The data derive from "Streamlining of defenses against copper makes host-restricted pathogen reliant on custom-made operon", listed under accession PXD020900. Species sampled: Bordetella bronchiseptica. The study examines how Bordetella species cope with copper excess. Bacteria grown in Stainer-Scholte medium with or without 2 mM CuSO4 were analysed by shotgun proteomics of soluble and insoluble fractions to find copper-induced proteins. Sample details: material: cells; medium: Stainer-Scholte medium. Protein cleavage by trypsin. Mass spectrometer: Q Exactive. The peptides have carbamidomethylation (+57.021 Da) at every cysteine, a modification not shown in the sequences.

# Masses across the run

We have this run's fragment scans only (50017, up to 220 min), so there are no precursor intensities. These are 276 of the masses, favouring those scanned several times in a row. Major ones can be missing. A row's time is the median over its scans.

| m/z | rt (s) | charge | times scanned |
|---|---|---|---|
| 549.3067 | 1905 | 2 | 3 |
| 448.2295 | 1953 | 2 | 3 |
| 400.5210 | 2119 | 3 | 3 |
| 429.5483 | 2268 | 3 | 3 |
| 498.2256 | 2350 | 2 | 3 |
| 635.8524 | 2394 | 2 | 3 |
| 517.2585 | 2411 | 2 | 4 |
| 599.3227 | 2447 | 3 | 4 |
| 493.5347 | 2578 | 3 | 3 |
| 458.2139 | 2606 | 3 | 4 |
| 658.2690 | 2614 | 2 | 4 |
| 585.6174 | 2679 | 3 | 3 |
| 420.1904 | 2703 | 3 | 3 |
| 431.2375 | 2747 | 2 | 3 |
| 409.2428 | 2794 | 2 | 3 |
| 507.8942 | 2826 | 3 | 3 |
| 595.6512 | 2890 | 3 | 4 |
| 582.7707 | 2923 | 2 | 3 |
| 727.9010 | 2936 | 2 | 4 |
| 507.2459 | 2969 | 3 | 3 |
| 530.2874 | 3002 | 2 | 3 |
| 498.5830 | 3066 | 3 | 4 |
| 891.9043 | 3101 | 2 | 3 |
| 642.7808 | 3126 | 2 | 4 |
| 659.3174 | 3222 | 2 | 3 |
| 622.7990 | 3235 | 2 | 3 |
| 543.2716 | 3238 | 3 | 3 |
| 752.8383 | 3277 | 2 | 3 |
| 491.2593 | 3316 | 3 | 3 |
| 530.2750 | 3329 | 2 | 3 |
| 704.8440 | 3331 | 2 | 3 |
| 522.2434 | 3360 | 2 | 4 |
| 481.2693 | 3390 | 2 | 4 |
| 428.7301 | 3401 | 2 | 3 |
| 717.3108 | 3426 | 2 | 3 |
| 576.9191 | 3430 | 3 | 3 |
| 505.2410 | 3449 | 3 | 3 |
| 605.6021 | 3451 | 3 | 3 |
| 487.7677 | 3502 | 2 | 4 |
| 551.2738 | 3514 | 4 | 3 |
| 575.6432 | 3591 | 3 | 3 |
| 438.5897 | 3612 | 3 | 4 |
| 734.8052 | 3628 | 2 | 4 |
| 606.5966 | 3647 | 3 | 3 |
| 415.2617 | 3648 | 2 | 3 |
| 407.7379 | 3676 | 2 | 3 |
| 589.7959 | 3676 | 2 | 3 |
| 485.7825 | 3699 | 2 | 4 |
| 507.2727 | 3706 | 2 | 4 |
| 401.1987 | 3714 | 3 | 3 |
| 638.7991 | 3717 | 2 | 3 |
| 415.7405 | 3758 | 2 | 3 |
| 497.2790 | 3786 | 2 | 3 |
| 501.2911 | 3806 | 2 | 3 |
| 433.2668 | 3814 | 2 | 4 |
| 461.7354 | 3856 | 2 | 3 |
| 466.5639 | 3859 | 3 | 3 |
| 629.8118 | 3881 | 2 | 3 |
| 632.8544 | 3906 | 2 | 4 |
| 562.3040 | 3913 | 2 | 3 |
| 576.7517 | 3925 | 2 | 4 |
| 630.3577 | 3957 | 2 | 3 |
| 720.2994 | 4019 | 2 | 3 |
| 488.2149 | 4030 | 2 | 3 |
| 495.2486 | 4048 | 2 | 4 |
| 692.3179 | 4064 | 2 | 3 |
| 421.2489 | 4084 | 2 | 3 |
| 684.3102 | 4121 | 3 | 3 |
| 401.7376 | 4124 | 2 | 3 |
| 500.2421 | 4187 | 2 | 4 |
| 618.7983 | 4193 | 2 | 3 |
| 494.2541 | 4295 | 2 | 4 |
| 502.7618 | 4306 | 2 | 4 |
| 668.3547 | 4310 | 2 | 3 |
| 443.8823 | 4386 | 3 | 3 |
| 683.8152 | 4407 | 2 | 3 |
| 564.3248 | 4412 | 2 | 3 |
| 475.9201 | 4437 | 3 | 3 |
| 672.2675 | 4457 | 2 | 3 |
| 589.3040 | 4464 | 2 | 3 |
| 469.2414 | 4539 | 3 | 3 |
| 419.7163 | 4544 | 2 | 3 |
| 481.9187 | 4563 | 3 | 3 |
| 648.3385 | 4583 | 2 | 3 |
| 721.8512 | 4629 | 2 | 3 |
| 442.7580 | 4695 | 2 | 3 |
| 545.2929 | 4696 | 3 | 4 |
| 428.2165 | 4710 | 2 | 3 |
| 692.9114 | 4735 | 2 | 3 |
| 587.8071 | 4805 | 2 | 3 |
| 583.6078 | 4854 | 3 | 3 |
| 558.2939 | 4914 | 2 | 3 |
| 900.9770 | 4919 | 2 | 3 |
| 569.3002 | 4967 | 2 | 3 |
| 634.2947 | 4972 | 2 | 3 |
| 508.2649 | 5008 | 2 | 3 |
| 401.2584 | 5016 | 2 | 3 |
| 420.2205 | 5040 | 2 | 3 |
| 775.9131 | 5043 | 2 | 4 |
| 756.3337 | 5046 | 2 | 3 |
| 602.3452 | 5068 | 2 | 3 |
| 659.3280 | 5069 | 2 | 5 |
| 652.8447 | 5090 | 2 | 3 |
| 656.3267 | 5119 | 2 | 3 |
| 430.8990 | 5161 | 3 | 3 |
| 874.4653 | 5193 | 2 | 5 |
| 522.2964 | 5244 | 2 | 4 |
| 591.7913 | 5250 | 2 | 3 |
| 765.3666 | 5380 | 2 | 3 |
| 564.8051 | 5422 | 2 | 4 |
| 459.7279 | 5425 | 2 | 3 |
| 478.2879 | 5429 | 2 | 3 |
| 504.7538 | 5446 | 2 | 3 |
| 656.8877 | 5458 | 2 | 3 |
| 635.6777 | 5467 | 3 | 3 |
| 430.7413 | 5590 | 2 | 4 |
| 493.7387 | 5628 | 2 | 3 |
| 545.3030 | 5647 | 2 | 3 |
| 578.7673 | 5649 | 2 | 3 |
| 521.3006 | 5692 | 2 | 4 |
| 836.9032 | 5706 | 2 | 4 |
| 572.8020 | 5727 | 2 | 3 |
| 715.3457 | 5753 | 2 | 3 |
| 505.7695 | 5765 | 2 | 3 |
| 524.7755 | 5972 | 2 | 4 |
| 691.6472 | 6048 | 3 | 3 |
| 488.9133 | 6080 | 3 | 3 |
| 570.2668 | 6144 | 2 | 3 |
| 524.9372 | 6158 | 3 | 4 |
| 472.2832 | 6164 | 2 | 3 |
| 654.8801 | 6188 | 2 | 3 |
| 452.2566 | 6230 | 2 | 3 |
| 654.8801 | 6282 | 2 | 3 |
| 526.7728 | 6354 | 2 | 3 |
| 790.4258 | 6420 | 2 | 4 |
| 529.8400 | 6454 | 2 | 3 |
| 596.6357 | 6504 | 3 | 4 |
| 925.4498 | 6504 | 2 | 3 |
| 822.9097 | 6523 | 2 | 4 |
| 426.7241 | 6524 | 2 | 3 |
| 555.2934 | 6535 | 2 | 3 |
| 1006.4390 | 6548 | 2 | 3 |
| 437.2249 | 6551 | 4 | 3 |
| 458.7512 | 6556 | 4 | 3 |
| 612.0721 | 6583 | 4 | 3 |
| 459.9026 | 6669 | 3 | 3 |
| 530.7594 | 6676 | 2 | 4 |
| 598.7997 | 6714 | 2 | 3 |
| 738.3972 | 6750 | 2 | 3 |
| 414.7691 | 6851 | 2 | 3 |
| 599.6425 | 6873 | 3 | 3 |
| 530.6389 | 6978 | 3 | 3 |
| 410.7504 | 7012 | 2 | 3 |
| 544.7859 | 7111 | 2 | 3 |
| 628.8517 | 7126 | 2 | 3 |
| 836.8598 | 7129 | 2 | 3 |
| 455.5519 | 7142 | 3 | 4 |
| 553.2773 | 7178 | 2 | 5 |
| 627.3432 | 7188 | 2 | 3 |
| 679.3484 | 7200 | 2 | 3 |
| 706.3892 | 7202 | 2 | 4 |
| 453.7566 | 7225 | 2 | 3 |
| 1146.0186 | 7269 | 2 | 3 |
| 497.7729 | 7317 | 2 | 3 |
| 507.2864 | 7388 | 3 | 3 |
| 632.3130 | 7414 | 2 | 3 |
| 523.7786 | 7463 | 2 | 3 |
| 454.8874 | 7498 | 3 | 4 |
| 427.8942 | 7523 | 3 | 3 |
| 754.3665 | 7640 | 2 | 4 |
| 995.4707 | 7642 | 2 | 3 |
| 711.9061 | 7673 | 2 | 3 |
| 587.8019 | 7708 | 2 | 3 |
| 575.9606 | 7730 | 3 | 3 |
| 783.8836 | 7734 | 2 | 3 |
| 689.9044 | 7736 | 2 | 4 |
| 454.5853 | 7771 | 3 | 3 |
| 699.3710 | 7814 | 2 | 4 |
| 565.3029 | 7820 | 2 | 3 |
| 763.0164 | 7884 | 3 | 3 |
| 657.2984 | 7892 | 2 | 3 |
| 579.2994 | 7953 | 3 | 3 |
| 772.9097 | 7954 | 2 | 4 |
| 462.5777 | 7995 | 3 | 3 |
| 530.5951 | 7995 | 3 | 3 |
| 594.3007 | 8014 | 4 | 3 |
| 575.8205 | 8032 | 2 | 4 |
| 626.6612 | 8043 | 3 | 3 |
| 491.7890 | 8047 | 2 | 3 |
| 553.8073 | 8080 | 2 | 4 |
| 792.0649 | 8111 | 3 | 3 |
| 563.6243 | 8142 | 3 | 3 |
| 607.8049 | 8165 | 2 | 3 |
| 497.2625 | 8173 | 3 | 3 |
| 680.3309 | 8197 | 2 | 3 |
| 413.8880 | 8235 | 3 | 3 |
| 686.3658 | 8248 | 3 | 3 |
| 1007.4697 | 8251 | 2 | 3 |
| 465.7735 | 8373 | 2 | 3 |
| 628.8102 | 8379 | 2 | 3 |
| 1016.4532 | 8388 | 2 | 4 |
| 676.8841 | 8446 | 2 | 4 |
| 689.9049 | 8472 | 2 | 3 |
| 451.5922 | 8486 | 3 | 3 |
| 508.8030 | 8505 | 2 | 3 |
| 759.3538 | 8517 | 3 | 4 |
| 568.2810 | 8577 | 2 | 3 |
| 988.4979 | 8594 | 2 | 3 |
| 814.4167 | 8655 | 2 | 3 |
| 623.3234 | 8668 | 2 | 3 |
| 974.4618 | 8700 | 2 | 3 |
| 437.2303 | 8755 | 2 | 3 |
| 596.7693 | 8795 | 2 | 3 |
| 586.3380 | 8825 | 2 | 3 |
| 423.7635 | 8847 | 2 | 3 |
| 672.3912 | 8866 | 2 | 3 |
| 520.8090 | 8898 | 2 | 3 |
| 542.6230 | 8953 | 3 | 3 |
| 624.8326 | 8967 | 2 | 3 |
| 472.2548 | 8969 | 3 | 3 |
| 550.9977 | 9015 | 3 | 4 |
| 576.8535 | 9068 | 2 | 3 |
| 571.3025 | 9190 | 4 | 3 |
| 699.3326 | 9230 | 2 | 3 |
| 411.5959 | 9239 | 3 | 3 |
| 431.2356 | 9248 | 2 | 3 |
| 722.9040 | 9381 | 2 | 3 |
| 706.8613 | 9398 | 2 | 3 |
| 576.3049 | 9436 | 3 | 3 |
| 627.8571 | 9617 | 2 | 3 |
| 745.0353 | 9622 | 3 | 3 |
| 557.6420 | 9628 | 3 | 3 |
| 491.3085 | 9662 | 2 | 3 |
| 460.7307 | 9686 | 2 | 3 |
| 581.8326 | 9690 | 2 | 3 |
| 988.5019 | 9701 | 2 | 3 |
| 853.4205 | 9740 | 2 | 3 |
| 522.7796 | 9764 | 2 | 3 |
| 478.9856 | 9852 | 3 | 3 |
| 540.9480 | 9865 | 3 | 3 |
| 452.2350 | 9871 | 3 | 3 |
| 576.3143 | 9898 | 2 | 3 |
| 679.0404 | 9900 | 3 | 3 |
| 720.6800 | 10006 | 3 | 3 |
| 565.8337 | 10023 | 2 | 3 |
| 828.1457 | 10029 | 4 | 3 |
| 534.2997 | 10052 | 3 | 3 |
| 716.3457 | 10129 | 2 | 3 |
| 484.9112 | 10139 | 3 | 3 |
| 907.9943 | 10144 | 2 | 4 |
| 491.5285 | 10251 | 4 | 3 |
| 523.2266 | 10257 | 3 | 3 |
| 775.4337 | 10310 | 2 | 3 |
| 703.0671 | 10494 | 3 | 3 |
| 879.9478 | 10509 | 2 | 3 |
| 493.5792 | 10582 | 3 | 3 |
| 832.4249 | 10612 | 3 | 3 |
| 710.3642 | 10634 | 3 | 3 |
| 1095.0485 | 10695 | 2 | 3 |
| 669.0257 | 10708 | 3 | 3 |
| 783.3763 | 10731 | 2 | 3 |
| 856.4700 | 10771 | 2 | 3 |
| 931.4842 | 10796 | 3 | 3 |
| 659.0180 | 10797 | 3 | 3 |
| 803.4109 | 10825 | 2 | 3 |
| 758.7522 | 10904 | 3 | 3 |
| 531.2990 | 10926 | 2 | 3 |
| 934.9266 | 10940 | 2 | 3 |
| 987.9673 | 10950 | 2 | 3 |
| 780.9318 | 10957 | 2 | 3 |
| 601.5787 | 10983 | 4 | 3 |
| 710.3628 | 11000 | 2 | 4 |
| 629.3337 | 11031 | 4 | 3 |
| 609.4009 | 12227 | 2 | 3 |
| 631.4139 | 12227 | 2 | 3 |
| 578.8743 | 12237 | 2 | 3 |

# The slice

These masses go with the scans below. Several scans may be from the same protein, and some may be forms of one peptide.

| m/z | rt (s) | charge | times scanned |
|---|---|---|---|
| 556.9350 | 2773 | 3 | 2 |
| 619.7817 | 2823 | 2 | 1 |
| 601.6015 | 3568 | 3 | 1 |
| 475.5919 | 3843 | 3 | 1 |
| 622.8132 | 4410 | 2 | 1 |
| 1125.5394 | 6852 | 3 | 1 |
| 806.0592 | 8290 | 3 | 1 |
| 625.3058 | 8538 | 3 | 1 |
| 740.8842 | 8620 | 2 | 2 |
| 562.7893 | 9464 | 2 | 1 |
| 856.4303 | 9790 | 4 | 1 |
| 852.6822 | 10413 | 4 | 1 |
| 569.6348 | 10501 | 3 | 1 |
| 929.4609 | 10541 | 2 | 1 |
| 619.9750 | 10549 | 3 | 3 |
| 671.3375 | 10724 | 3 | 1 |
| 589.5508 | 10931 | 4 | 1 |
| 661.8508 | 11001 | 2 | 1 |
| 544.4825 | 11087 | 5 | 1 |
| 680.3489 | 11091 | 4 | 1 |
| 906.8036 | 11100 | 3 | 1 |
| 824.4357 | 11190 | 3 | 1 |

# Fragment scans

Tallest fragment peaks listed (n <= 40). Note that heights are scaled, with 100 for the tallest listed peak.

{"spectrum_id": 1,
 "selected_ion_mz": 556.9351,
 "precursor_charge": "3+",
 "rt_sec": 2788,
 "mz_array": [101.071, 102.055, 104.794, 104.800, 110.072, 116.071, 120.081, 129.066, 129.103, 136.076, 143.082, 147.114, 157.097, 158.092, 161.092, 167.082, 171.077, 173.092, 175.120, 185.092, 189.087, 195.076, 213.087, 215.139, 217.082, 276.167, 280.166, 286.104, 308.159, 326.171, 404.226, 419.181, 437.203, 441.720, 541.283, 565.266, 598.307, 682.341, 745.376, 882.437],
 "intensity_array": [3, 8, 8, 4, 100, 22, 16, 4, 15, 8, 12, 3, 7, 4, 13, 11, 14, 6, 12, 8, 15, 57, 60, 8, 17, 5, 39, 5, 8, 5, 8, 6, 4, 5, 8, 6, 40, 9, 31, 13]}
Call: unassigned

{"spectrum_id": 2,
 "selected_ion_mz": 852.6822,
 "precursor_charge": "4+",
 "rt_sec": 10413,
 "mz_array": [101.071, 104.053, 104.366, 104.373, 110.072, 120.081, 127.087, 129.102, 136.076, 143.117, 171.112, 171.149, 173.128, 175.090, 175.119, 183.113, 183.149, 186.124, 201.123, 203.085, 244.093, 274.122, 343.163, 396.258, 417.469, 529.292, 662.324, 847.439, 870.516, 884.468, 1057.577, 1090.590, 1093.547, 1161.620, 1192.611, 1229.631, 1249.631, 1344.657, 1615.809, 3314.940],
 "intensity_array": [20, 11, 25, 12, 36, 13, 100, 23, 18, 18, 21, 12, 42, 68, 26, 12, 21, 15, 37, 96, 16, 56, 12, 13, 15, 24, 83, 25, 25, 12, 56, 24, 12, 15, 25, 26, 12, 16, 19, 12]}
Call: AMAVAATHPGSVVIGSDQVATVDGDPIGKPGGFER with an M+1 precursor, probability 0.90
Source protein: 7-methyl-GTP pyrophosphatase (BB3762, Q7WD16)
Fragment matches:
y1+: 175.119
y6+: 662.324
y8+: 847.439
y10+: 1057.577
y10++: 529.292
y12+: 1229.631
y13+: 1344.657
y16+: 1615.809
b2+: 203.085
b3+: 274.122
b12+: 1093.547
b13+: 1192.611
a2+: 175.090
internal AV-CO: 143.117
internal AV: 171.112
internal TV-CO: 173.128
internal TV-H2O: 183.113
internal GK: 186.124
internal TV: 201.123
internal DQ: 244.093
internal DQV: 343.163
internal PIGK: 396.258
immonium Q: 101.071
immonium M: 104.053
immonium H: 110.072
immonium F: 120.081

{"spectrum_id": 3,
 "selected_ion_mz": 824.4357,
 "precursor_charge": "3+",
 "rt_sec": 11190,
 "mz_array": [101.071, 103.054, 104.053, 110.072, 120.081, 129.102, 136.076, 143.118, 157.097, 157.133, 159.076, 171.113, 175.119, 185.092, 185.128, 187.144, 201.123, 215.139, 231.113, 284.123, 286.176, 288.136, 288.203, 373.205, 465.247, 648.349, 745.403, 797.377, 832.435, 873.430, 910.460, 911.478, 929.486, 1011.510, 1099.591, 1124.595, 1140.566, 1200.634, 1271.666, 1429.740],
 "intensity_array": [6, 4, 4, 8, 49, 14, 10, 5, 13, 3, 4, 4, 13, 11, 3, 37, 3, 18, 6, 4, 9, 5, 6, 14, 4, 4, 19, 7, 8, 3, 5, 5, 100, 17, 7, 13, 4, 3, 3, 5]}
Call: TIAITHTGTDIFTGLPSPCTVIR, probability 0.99
Source protein: Glutamine amidotransferase, class I (L490_4453, A0ABR4RNB5)
Fragment matches:
y1+: 175.119
y2+: 288.203
y5+: 648.349
y6+: 745.403
y6++: 373.205
y7+: 832.435
y8+: 929.486
y8++: 465.247
y10+: 1099.591
y11+: 1200.634
b2+: 215.139
b3+: 286.176
b10+: 1011.510
b11+: 1124.595
b12+: 1271.666
b14+: 1429.740
y8-H2O+: 911.478
a2+: 187.144
internal GL-CO: 143.118
internal PS-CO: 157.097
internal IA-CO: 157.133
internal TG: 159.076
internal GL: 171.113
internal PS: 185.092
internal IA: 185.128
internal TV: 201.123
immonium H: 110.072
immonium F: 120.081

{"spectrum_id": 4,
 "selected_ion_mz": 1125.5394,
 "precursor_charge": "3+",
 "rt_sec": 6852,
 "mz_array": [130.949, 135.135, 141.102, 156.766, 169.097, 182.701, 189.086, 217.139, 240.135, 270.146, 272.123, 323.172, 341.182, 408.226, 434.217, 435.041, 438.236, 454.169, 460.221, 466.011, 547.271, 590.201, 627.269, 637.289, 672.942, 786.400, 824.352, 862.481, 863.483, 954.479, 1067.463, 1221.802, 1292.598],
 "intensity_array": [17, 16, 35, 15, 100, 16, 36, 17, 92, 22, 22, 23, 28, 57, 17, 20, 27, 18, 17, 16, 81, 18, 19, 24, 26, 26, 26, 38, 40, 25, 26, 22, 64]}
Call: unidentified

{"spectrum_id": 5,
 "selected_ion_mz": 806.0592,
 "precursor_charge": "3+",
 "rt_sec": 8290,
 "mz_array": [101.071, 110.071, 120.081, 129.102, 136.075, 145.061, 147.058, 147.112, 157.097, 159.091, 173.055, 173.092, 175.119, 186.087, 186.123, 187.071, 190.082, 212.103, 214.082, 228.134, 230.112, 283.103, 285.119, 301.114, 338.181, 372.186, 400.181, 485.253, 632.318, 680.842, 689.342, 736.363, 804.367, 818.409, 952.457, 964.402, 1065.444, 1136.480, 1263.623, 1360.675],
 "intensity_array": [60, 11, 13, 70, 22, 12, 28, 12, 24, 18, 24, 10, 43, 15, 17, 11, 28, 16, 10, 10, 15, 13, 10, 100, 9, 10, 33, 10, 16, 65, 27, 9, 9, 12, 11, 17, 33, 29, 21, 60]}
Call: DGQVLGEGATQPPGGPHAEVCALR, probability 0.90
Source protein: Riboflavin biosynthesis protein RibD (ribD, A0ABR4RJF1)
Fragment matches:
y1+: 175.119
y12+: 1263.623
y12++: 632.318
y13+: 1360.675
y13++: 680.842
y19++: 952.457
b2+: 173.055
b3+: 301.114
b4+: 400.181
y14-NH3++: 736.363
b3-H2O+: 283.103
a2+: 145.061
a4+: 372.186
internal AT: 173.092
internal GQ: 186.087
internal GE: 187.071
internal PGG: 212.103
internal QV: 228.134
internal TQ: 230.112
immonium Q: 101.071
immonium H: 110.071

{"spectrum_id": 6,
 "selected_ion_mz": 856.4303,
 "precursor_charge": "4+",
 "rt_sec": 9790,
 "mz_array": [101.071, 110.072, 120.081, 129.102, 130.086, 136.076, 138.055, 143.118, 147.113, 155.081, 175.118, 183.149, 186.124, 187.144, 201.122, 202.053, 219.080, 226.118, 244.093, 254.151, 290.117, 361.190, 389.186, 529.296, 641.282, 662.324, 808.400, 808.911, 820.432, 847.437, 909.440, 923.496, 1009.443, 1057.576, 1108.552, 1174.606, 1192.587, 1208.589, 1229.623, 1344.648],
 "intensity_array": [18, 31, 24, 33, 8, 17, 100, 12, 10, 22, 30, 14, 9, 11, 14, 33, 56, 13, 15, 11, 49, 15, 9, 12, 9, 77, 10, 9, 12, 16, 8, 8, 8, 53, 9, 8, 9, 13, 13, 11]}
Call: AM(+15.99)AVAATHPGSVVIGSDQVATVDGDPIGKPGGFER, probability 0.90
Source protein: 7-methyl-GTP pyrophosphatase (BB3762, Q7WD16)
Fragment matches:
y1+: 175.118
y3++: 226.118
y6+: 662.324
y8+: 847.437
y10+: 1057.576
y10++: 529.296
y12+: 1229.623
y13+: 1344.648
y16++: 808.400
b2+: 219.080
b3+: 290.117
b4+: 389.186
b13+: 1208.589
b2-CH4SO+: 155.081
a4+: 361.190
internal GK: 186.124
internal TV: 201.122
internal DQ: 244.093
immonium Q: 101.071
immonium H: 110.072
immonium F: 120.081

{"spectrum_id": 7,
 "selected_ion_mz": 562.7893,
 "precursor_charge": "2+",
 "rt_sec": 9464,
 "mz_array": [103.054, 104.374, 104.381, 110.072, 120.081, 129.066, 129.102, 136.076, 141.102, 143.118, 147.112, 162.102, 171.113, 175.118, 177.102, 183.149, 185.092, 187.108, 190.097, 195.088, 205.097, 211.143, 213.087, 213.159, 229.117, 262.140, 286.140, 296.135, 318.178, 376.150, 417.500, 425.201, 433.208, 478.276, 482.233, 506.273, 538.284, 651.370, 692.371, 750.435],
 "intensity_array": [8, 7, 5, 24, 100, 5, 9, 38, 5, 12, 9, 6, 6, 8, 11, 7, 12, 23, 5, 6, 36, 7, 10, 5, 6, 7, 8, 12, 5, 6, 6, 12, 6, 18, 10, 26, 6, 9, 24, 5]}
Call: FGLDPLTGHPA, probability 0.99
Source protein: 7-methyl-GTP pyrophosphatase (BB3762, Q7WD16)
Fragment matches:
y2+: 187.108
y5+: 482.233
y7+: 692.371
b2+: 205.097
b3+: 318.178
b4+: 433.208
a2+: 177.102
internal GL-CO: 143.118
internal GL: 171.113
internal PL-CO: 183.149
internal DP-CO: 185.092
internal GH: 195.088
internal PL: 211.143
internal DP: 213.087
internal LD: 229.117
internal GLD: 286.140
internal TGH: 296.135
internal PLTGH: 506.273
immonium H: 110.072
immonium F: 120.081

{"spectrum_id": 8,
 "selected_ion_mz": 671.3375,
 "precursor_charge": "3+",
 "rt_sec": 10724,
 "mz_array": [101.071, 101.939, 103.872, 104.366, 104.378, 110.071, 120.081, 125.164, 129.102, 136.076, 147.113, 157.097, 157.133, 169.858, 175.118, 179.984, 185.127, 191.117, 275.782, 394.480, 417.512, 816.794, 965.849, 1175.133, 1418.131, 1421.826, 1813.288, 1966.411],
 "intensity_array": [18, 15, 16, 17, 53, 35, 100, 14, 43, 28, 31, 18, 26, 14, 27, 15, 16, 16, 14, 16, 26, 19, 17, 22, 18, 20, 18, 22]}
Call: no confident match

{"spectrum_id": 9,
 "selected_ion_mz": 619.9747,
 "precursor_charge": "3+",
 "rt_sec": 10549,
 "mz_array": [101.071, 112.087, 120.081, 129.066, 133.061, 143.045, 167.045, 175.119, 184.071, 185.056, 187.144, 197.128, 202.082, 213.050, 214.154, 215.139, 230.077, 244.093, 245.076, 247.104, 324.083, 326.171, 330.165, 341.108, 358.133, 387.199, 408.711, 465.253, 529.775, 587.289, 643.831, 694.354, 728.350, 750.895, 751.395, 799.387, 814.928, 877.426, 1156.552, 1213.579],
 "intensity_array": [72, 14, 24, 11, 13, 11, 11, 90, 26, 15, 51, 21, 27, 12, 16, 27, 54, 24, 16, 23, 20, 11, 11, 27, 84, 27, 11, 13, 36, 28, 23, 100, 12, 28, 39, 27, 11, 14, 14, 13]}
Call: NDQITLDEIAAMRPDR, probability 0.99
Source protein: Glutamine amidotransferase, class I (L490_4453, A0ABR4RNB5)
Fragment matches:
y1+: 175.119
y3+: 387.199
y7++: 408.711
y8++: 465.253
y9++: 529.775
y10++: 587.289
y11++: 643.831
y12++: 694.354
y13++: 750.895
y14++: 814.928
b2+: 230.077
b3+: 358.133
y6-NH3+: 728.350
y7-NH3+: 799.387
y10-NH3+: 1156.552
b2-NH3+: 213.050
b3-NH3+: 341.108
a2+: 202.082
internal IT-CO: 187.144
internal IT-H2O: 197.128
internal IT: 215.139
internal DQ: 244.093
internal DE: 245.076
internal TLD: 330.165
immonium Q: 101.071
immonium R-NH3: 112.087
y13++ M+1: 751.395

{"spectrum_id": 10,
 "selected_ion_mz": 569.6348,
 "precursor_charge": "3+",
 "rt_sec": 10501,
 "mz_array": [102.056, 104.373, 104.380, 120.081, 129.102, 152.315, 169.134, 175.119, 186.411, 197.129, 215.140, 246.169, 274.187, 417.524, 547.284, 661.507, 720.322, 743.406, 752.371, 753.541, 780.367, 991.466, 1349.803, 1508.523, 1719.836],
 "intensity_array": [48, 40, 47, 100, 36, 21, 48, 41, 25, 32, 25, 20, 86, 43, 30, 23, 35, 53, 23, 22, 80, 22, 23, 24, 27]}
Call: RFEFAELAPVGTDVR, probability 0.90
Source protein: Riboflavin biosynthesis protein RibD (ribD, A0ABR4RJF1)
Fragment matches:
y1+: 175.119
y2+: 274.187
y5+: 547.284
y7+: 743.406
b6+: 780.367
a6+: 752.371
internal PV-CO: 169.134
internal PV: 197.129
immonium E: 102.056
immonium F: 120.081

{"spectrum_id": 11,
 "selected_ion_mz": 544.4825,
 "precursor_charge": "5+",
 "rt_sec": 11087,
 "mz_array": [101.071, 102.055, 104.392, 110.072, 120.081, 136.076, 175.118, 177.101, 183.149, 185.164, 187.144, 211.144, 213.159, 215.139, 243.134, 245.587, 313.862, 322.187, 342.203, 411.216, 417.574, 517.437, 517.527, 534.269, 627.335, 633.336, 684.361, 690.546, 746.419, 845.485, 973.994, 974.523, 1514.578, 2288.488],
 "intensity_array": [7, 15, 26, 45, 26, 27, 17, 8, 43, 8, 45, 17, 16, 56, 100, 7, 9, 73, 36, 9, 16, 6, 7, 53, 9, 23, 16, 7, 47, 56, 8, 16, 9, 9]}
Call: TLPLYGVQFHPESVLSEHGHALMR, probability 0.60
Source protein: Glutamine amidotransferase, class I (L490_4453, A0ABR4RNB5), if the peptide is right
Fragment matches:
y1+: 175.118
y5+: 627.335
y6+: 684.361
y7++: 411.216
b2+: 215.139
a2+: 187.144
internal HAL: 322.187
immonium Q: 101.071
immonium E: 102.055
immonium H: 110.072
immonium F: 120.081
immonium Y: 136.076

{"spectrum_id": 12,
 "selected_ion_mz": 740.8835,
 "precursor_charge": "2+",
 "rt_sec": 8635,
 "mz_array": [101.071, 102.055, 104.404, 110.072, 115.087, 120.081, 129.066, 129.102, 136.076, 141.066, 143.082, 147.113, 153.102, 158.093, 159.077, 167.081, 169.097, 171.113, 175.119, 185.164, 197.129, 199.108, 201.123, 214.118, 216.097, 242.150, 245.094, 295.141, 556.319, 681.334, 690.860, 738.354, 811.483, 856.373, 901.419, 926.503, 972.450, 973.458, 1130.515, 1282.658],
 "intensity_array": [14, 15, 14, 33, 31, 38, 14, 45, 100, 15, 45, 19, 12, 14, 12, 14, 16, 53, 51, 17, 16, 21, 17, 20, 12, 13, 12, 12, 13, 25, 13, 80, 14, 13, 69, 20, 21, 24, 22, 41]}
Call: TPPCVDALAAAAPAR, probability 0.90
Source protein: Riboflavin biosynthesis protein RibD (ribD, A0ABR4RJF1)
Fragment matches:
y1+: 175.119
y6+: 556.319
y9+: 811.483
y10+: 926.503
y13+: 1282.658
b2+: 199.108
y1-NH3+: 158.093
a2+: 171.113
internal AAA: 214.118

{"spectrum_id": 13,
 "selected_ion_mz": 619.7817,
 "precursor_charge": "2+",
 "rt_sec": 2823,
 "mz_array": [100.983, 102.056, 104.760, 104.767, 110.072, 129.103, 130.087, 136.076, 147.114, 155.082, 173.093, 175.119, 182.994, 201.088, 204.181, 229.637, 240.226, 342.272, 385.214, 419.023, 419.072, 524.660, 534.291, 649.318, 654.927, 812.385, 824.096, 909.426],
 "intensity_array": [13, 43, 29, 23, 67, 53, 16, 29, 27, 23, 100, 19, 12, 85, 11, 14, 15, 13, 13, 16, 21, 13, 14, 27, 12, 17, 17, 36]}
Call: AEEPYDTAGSAK, probability 0.99
Source protein: 7-methyl-GTP pyrophosphatase (BB3762, Q7WD16)
Fragment matches:
y1+: 147.114
y6+: 534.291
y7+: 649.318
y8+: 812.385
b2+: 201.088
y1-H2O+: 129.103
y1-NH3+: 130.087
a2+: 173.093
immonium E: 102.056
immonium Y: 136.076

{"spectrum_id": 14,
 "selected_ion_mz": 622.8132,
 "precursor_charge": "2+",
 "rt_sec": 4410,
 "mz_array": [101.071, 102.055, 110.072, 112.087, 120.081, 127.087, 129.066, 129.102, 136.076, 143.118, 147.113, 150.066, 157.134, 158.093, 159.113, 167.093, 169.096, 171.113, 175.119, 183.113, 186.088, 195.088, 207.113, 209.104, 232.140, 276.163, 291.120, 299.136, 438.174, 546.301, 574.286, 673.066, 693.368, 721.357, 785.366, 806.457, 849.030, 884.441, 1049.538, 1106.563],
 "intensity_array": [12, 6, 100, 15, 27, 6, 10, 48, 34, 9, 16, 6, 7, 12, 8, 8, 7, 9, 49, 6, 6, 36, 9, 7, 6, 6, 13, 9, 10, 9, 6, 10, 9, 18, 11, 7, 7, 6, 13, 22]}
Call: none found
Several fragments fit a peptide of similar m/z: HGNEIFAAASAR, charge 2, m/z 622.31; its peaks: y1+ 175.119, b2+ 195.088, b4+ 438.174, y6+ 546.301, y7+ 693.368, y8+ 806.457, y10+ 1049.538, y11+ 1106.563

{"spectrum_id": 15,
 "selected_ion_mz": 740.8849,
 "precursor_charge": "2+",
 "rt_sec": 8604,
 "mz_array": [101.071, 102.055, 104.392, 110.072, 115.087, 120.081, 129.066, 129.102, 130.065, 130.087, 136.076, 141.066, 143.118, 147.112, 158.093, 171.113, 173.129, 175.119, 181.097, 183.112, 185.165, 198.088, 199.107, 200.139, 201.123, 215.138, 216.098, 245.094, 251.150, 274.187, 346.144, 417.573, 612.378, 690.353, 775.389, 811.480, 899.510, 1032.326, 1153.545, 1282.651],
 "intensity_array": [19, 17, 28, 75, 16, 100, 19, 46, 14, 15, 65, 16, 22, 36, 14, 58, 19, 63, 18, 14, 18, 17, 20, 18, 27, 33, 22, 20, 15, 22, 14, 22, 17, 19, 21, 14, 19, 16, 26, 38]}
Same precursor as scan 12. Recurring here: scan 12's b2+, y1+, y9+ and y13+.
Call: TPPCVDALAAAAPAR, probability 0.70
Source protein: Riboflavin biosynthesis protein RibD (ribD, A0ABR4RJF1), if the peptide is right
Fragment matches:
y1+: 175.119
y9+: 811.480
y13+: 1282.651
y14++: 690.353
b2+: 199.107
y1-NH3+: 158.093
b2-H2O+: 181.097
a2+: 171.113

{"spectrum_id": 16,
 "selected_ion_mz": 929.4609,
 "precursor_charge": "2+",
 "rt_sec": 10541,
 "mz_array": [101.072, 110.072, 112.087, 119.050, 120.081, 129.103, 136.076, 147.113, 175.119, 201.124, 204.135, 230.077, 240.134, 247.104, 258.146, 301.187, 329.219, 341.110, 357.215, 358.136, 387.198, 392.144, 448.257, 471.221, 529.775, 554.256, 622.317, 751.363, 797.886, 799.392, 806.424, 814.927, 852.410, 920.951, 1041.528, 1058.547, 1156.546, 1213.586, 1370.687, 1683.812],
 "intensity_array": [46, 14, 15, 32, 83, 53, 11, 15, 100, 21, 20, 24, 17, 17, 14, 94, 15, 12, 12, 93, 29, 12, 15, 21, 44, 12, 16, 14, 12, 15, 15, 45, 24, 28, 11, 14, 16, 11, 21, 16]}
Same neutral mass as scan 9, in a different charge state and at about the same time. Recurring here: scan 9's b2+, b3+, y1+, y3+, y9++ and y14++.
Call: NDQITLDEIAAMRPDR, probability 0.90
Source protein: Glutamine amidotransferase, class I (L490_4453, A0ABR4RNB5)
Fragment matches:
y1+: 175.119
y3+: 387.198
y9+: 1058.547
y9++: 529.775
y14++: 814.927
b2+: 230.077
b3+: 358.136
b4+: 471.221
b15+: 1683.812
y7-NH3+: 799.392
y9-NH3+: 1041.528
y10-NH3+: 1156.546
y12-NH3+: 1370.687
b3-NH3+: 341.110
b5-H2O+: 554.256
p-NH3++: 920.951
immonium Q: 101.072
immonium R-NH3: 112.087

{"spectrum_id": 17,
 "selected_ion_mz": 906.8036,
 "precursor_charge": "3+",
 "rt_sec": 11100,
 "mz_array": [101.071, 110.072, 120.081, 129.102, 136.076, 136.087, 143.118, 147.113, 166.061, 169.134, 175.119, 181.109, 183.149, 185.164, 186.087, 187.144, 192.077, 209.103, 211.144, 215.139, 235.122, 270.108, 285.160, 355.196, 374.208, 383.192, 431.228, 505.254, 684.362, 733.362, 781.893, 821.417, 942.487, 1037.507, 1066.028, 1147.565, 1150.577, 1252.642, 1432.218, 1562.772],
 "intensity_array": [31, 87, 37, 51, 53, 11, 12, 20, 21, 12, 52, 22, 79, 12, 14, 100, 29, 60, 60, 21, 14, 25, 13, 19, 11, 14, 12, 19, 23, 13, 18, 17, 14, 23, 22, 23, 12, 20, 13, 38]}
Call: TLPLYGVQFHPESVLSEHGHALMR, probability 0.90
Source protein: Glutamine amidotransferase, class I (L490_4453, A0ABR4RNB5)
Fragment matches:
y1+: 175.119
y6+: 684.362
y7+: 821.417
y9+: 1037.507
y10+: 1150.577
y13++: 733.362
y14+: 1562.772
y14++: 781.893
y19++: 1066.028
y20++: 1147.565
y22++: 1252.642
b2+: 215.139
a2+: 187.144
internal HA-CO: 181.109
internal LP-CO: 183.149
internal HA: 209.103
internal LP: 211.144
internal HP: 235.122
internal PLY: 374.208
internal PLYG: 431.228
immonium Q: 101.071
immonium H: 110.072
immonium F: 120.081
immonium Y: 136.076

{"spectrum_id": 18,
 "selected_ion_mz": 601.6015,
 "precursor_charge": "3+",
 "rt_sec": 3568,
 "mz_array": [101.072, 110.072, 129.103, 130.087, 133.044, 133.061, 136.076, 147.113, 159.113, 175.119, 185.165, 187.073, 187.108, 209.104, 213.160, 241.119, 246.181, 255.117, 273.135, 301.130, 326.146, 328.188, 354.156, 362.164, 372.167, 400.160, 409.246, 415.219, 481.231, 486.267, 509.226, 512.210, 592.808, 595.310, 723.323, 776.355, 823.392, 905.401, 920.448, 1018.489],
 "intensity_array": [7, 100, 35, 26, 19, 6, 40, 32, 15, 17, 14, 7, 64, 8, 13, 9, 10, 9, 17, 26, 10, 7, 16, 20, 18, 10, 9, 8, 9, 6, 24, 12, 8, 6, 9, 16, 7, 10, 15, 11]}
Call: no peptide assigned

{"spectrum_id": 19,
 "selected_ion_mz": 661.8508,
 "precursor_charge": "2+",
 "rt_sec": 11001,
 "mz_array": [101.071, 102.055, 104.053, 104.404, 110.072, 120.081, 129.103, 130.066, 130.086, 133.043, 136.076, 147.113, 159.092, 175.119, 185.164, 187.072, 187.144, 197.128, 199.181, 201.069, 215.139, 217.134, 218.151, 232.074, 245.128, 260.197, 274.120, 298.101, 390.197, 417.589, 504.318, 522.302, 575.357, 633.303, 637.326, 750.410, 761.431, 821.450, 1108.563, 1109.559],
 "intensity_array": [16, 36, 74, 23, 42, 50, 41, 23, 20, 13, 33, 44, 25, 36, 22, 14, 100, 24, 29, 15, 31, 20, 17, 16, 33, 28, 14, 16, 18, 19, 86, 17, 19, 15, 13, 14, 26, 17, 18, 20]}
Call: TLTDAAIDAYLR, probability 0.99
Source protein: 7-methyl-GTP pyrophosphatase (BB3762, Q7WD16)
Fragment matches:
y1+: 175.119
y4+: 522.302
y5+: 637.326
y6+: 750.410
y7+: 821.450
y10+: 1108.563
b2+: 215.139
b2-H2O+: 197.128
a2+: 187.144
immonium Y: 136.076
y10+ M+1: 1109.559

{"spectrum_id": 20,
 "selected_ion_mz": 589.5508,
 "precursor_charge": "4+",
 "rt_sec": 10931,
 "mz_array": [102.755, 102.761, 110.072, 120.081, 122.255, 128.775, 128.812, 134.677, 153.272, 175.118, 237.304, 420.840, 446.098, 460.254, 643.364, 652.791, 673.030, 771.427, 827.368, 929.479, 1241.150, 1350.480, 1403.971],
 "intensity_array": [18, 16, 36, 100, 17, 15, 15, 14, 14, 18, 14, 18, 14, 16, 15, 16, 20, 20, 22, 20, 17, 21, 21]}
Call: unknown

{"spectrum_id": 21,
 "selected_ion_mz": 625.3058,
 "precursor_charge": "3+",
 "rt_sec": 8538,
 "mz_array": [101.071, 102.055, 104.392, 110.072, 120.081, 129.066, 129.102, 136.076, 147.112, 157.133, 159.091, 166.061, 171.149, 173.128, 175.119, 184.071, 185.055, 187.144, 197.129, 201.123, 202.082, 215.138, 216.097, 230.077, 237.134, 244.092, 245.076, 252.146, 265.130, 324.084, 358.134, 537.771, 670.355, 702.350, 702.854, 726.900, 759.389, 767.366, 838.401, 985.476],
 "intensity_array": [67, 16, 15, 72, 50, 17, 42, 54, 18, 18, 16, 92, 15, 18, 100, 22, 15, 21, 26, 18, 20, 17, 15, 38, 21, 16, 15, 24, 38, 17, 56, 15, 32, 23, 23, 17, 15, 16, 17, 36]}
Against scan 16, this peptide measures about 15.99 Da heavier. The peaks in common include scan 16's b2+, b3+ and y1+. Shifted by that mass, divided by the ion's charge: scan 16's y9++ to 537.771.
Call: NDQITLDEIAAM(+15.99)RPDR, probability 0.90
Source protein: Glutamine amidotransferase, class I (L490_4453, A0ABR4RNB5)
Fragment matches:
y1+: 175.119
y9++: 537.771
y12++: 702.350
b2+: 230.077
b3+: 358.134
y12-CH4SO++: 670.355
a2+: 202.082
immonium Q: 101.071
immonium E: 102.055
y12++ M+1: 702.854

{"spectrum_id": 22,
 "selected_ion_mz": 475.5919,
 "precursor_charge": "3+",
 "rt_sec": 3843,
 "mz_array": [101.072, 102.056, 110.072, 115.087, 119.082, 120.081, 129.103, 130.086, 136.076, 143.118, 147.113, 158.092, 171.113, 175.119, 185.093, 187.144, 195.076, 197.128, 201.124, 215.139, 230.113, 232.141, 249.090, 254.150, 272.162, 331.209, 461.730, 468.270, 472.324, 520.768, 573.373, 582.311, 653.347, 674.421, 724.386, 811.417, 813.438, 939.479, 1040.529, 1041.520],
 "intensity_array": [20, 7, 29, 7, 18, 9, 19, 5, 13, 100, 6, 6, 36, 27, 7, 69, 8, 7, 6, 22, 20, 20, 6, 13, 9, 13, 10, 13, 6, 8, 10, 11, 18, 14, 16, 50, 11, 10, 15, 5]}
Call: AVTLTQSAANHVGR, probability 0.99
Source protein: Iron-binding protein IscA (iscA, A0ABR4R9D8)
Fragment matches:
y1+: 175.119
y2+: 232.141
y3+: 331.209
y4+: 468.270
y5+: 582.311
y6+: 653.347
y7+: 724.386
y8+: 811.417
y9+: 939.479
y10+: 1040.529
y10++: 520.768
b2+: 171.113
b3+: 272.162
y1-NH3+: 158.092
y9-NH3++: 461.730
b3-H2O+: 254.150
a2+: 143.118
internal TL-CO: 187.144
internal TL-H2O: 197.128
internal VT: 201.124
internal TL: 215.139
internal TQ: 230.113
immonium Q: 101.072
immonium H: 110.072

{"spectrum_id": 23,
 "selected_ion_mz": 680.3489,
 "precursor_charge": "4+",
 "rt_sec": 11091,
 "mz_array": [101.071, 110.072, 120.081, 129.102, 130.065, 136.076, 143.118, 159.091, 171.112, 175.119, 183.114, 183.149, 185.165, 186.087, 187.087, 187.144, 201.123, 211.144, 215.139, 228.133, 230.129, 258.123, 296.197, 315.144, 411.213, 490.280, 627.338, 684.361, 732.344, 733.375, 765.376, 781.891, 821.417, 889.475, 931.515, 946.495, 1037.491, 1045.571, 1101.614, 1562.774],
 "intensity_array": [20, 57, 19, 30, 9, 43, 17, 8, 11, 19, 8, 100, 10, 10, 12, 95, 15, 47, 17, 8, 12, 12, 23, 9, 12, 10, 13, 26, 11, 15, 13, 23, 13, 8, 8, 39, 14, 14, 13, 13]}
The same neutral mass as scan 17, in a different charge state and at about the same time. The peaks in common include scan 17's b2+, y1+, y6+, y7+, y9+, y14+ and y14++.
Call: TLPLYGVQFHPESVLSEHGHALMR, probability 0.90
Source protein: Glutamine amidotransferase, class I (L490_4453, A0ABR4RNB5)
Fragment matches:
y1+: 175.119
y4+: 490.280
y5+: 627.338
y6+: 684.361
y7+: 821.417
y7++: 411.213
y9+: 1037.491
y14+: 1562.774
y14++: 781.891
y20+++: 765.376
b2+: 215.139
a2+: 187.144
internal LS-H2O: 183.114
internal LP-CO: 183.149
internal LS: 201.123
internal LP: 211.144
internal VQ: 228.133
immonium Q: 101.071
immonium H: 110.072
immonium F: 120.081
immonium Y: 136.076

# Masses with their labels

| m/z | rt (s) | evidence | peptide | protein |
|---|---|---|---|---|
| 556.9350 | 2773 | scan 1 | unassigned | - |
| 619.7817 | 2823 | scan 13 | AEEPYDTAGSAK | BB3762 |
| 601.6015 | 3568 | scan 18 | unassigned | - |
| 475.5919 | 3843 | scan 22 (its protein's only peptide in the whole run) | AVTLTQSAANHVGR | iscA (rests on one peptide) |
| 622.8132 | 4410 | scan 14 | unassigned | - |
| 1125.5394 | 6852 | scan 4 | unassigned | - |
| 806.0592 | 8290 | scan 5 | DGQVLGEGATQPPGGPHAEVCALR | ribD |
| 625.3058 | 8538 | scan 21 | NDQITLDEIAAM(+15.99)RPDR | Glutamine amidotransferase, class I (A0ABR4RNB5) |
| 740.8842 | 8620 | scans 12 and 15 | TPPCVDALAAAAPAR | ribD |
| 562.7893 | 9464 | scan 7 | FGLDPLTGHPA | BB3762 |
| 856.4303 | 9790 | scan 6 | AM(+15.99)AVAATHPGSVVIGSDQVATVDGDPIGKPGGFER | BB3762 |
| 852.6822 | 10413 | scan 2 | AMAVAATHPGSVVIGSDQVATVDGDPIGKPGGFER with an M+1 precursor | BB3762 |
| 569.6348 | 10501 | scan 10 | RFEFAELAPVGTDVR | ribD |
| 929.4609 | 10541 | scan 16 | NDQITLDEIAAMRPDR | Glutamine amidotransferase, class I (A0ABR4RNB5) |
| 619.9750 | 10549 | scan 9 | NDQITLDEIAAMRPDR | Glutamine amidotransferase, class I (A0ABR4RNB5) |
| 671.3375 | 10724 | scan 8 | unassigned | - |
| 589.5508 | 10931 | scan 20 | unassigned | - |
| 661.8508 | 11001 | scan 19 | TLTDAAIDAYLR | BB3762 |
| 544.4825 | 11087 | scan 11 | TLPLYGVQFHPESVLSEHGHALMR (uncertain) | Glutamine amidotransferase, class I (A0ABR4RNB5), if the peptide is right |
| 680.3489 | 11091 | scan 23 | TLPLYGVQFHPESVLSEHGHALMR | Glutamine amidotransferase, class I (A0ABR4RNB5) |
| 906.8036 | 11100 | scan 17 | TLPLYGVQFHPESVLSEHGHALMR | Glutamine amidotransferase, class I (A0ABR4RNB5) |
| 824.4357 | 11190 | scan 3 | TIAITHTGTDIFTGLPSPCTVIR | Glutamine amidotransferase, class I (A0ABR4RNB5) |

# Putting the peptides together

- Scans 2, 6, 7, 13 and 19: 4 peptides of 7-methyl-GTP pyrophosphatase (BB3762, Q7WD16). These scans cover residues 57-91, 131-154 and 189-199 of its 199 residues.
- Scans 3, 9, 16, 17, 21 and 23: 3 peptides of Glutamine amidotransferase, class I (L490_4453, A0ABR4RNB5). These scans cover residues 31-46, 104-126 and 159-182 of its 187 residues. Scan 11 may belong here too.
- Scans 5, 10 and 12: 3 peptides of Riboflavin biosynthesis protein RibD (ribD, A0ABR4RJF1). These scans cover residues 40-63, 90-104 and 348-362 of its 386 residues. Scan 15 may belong here too.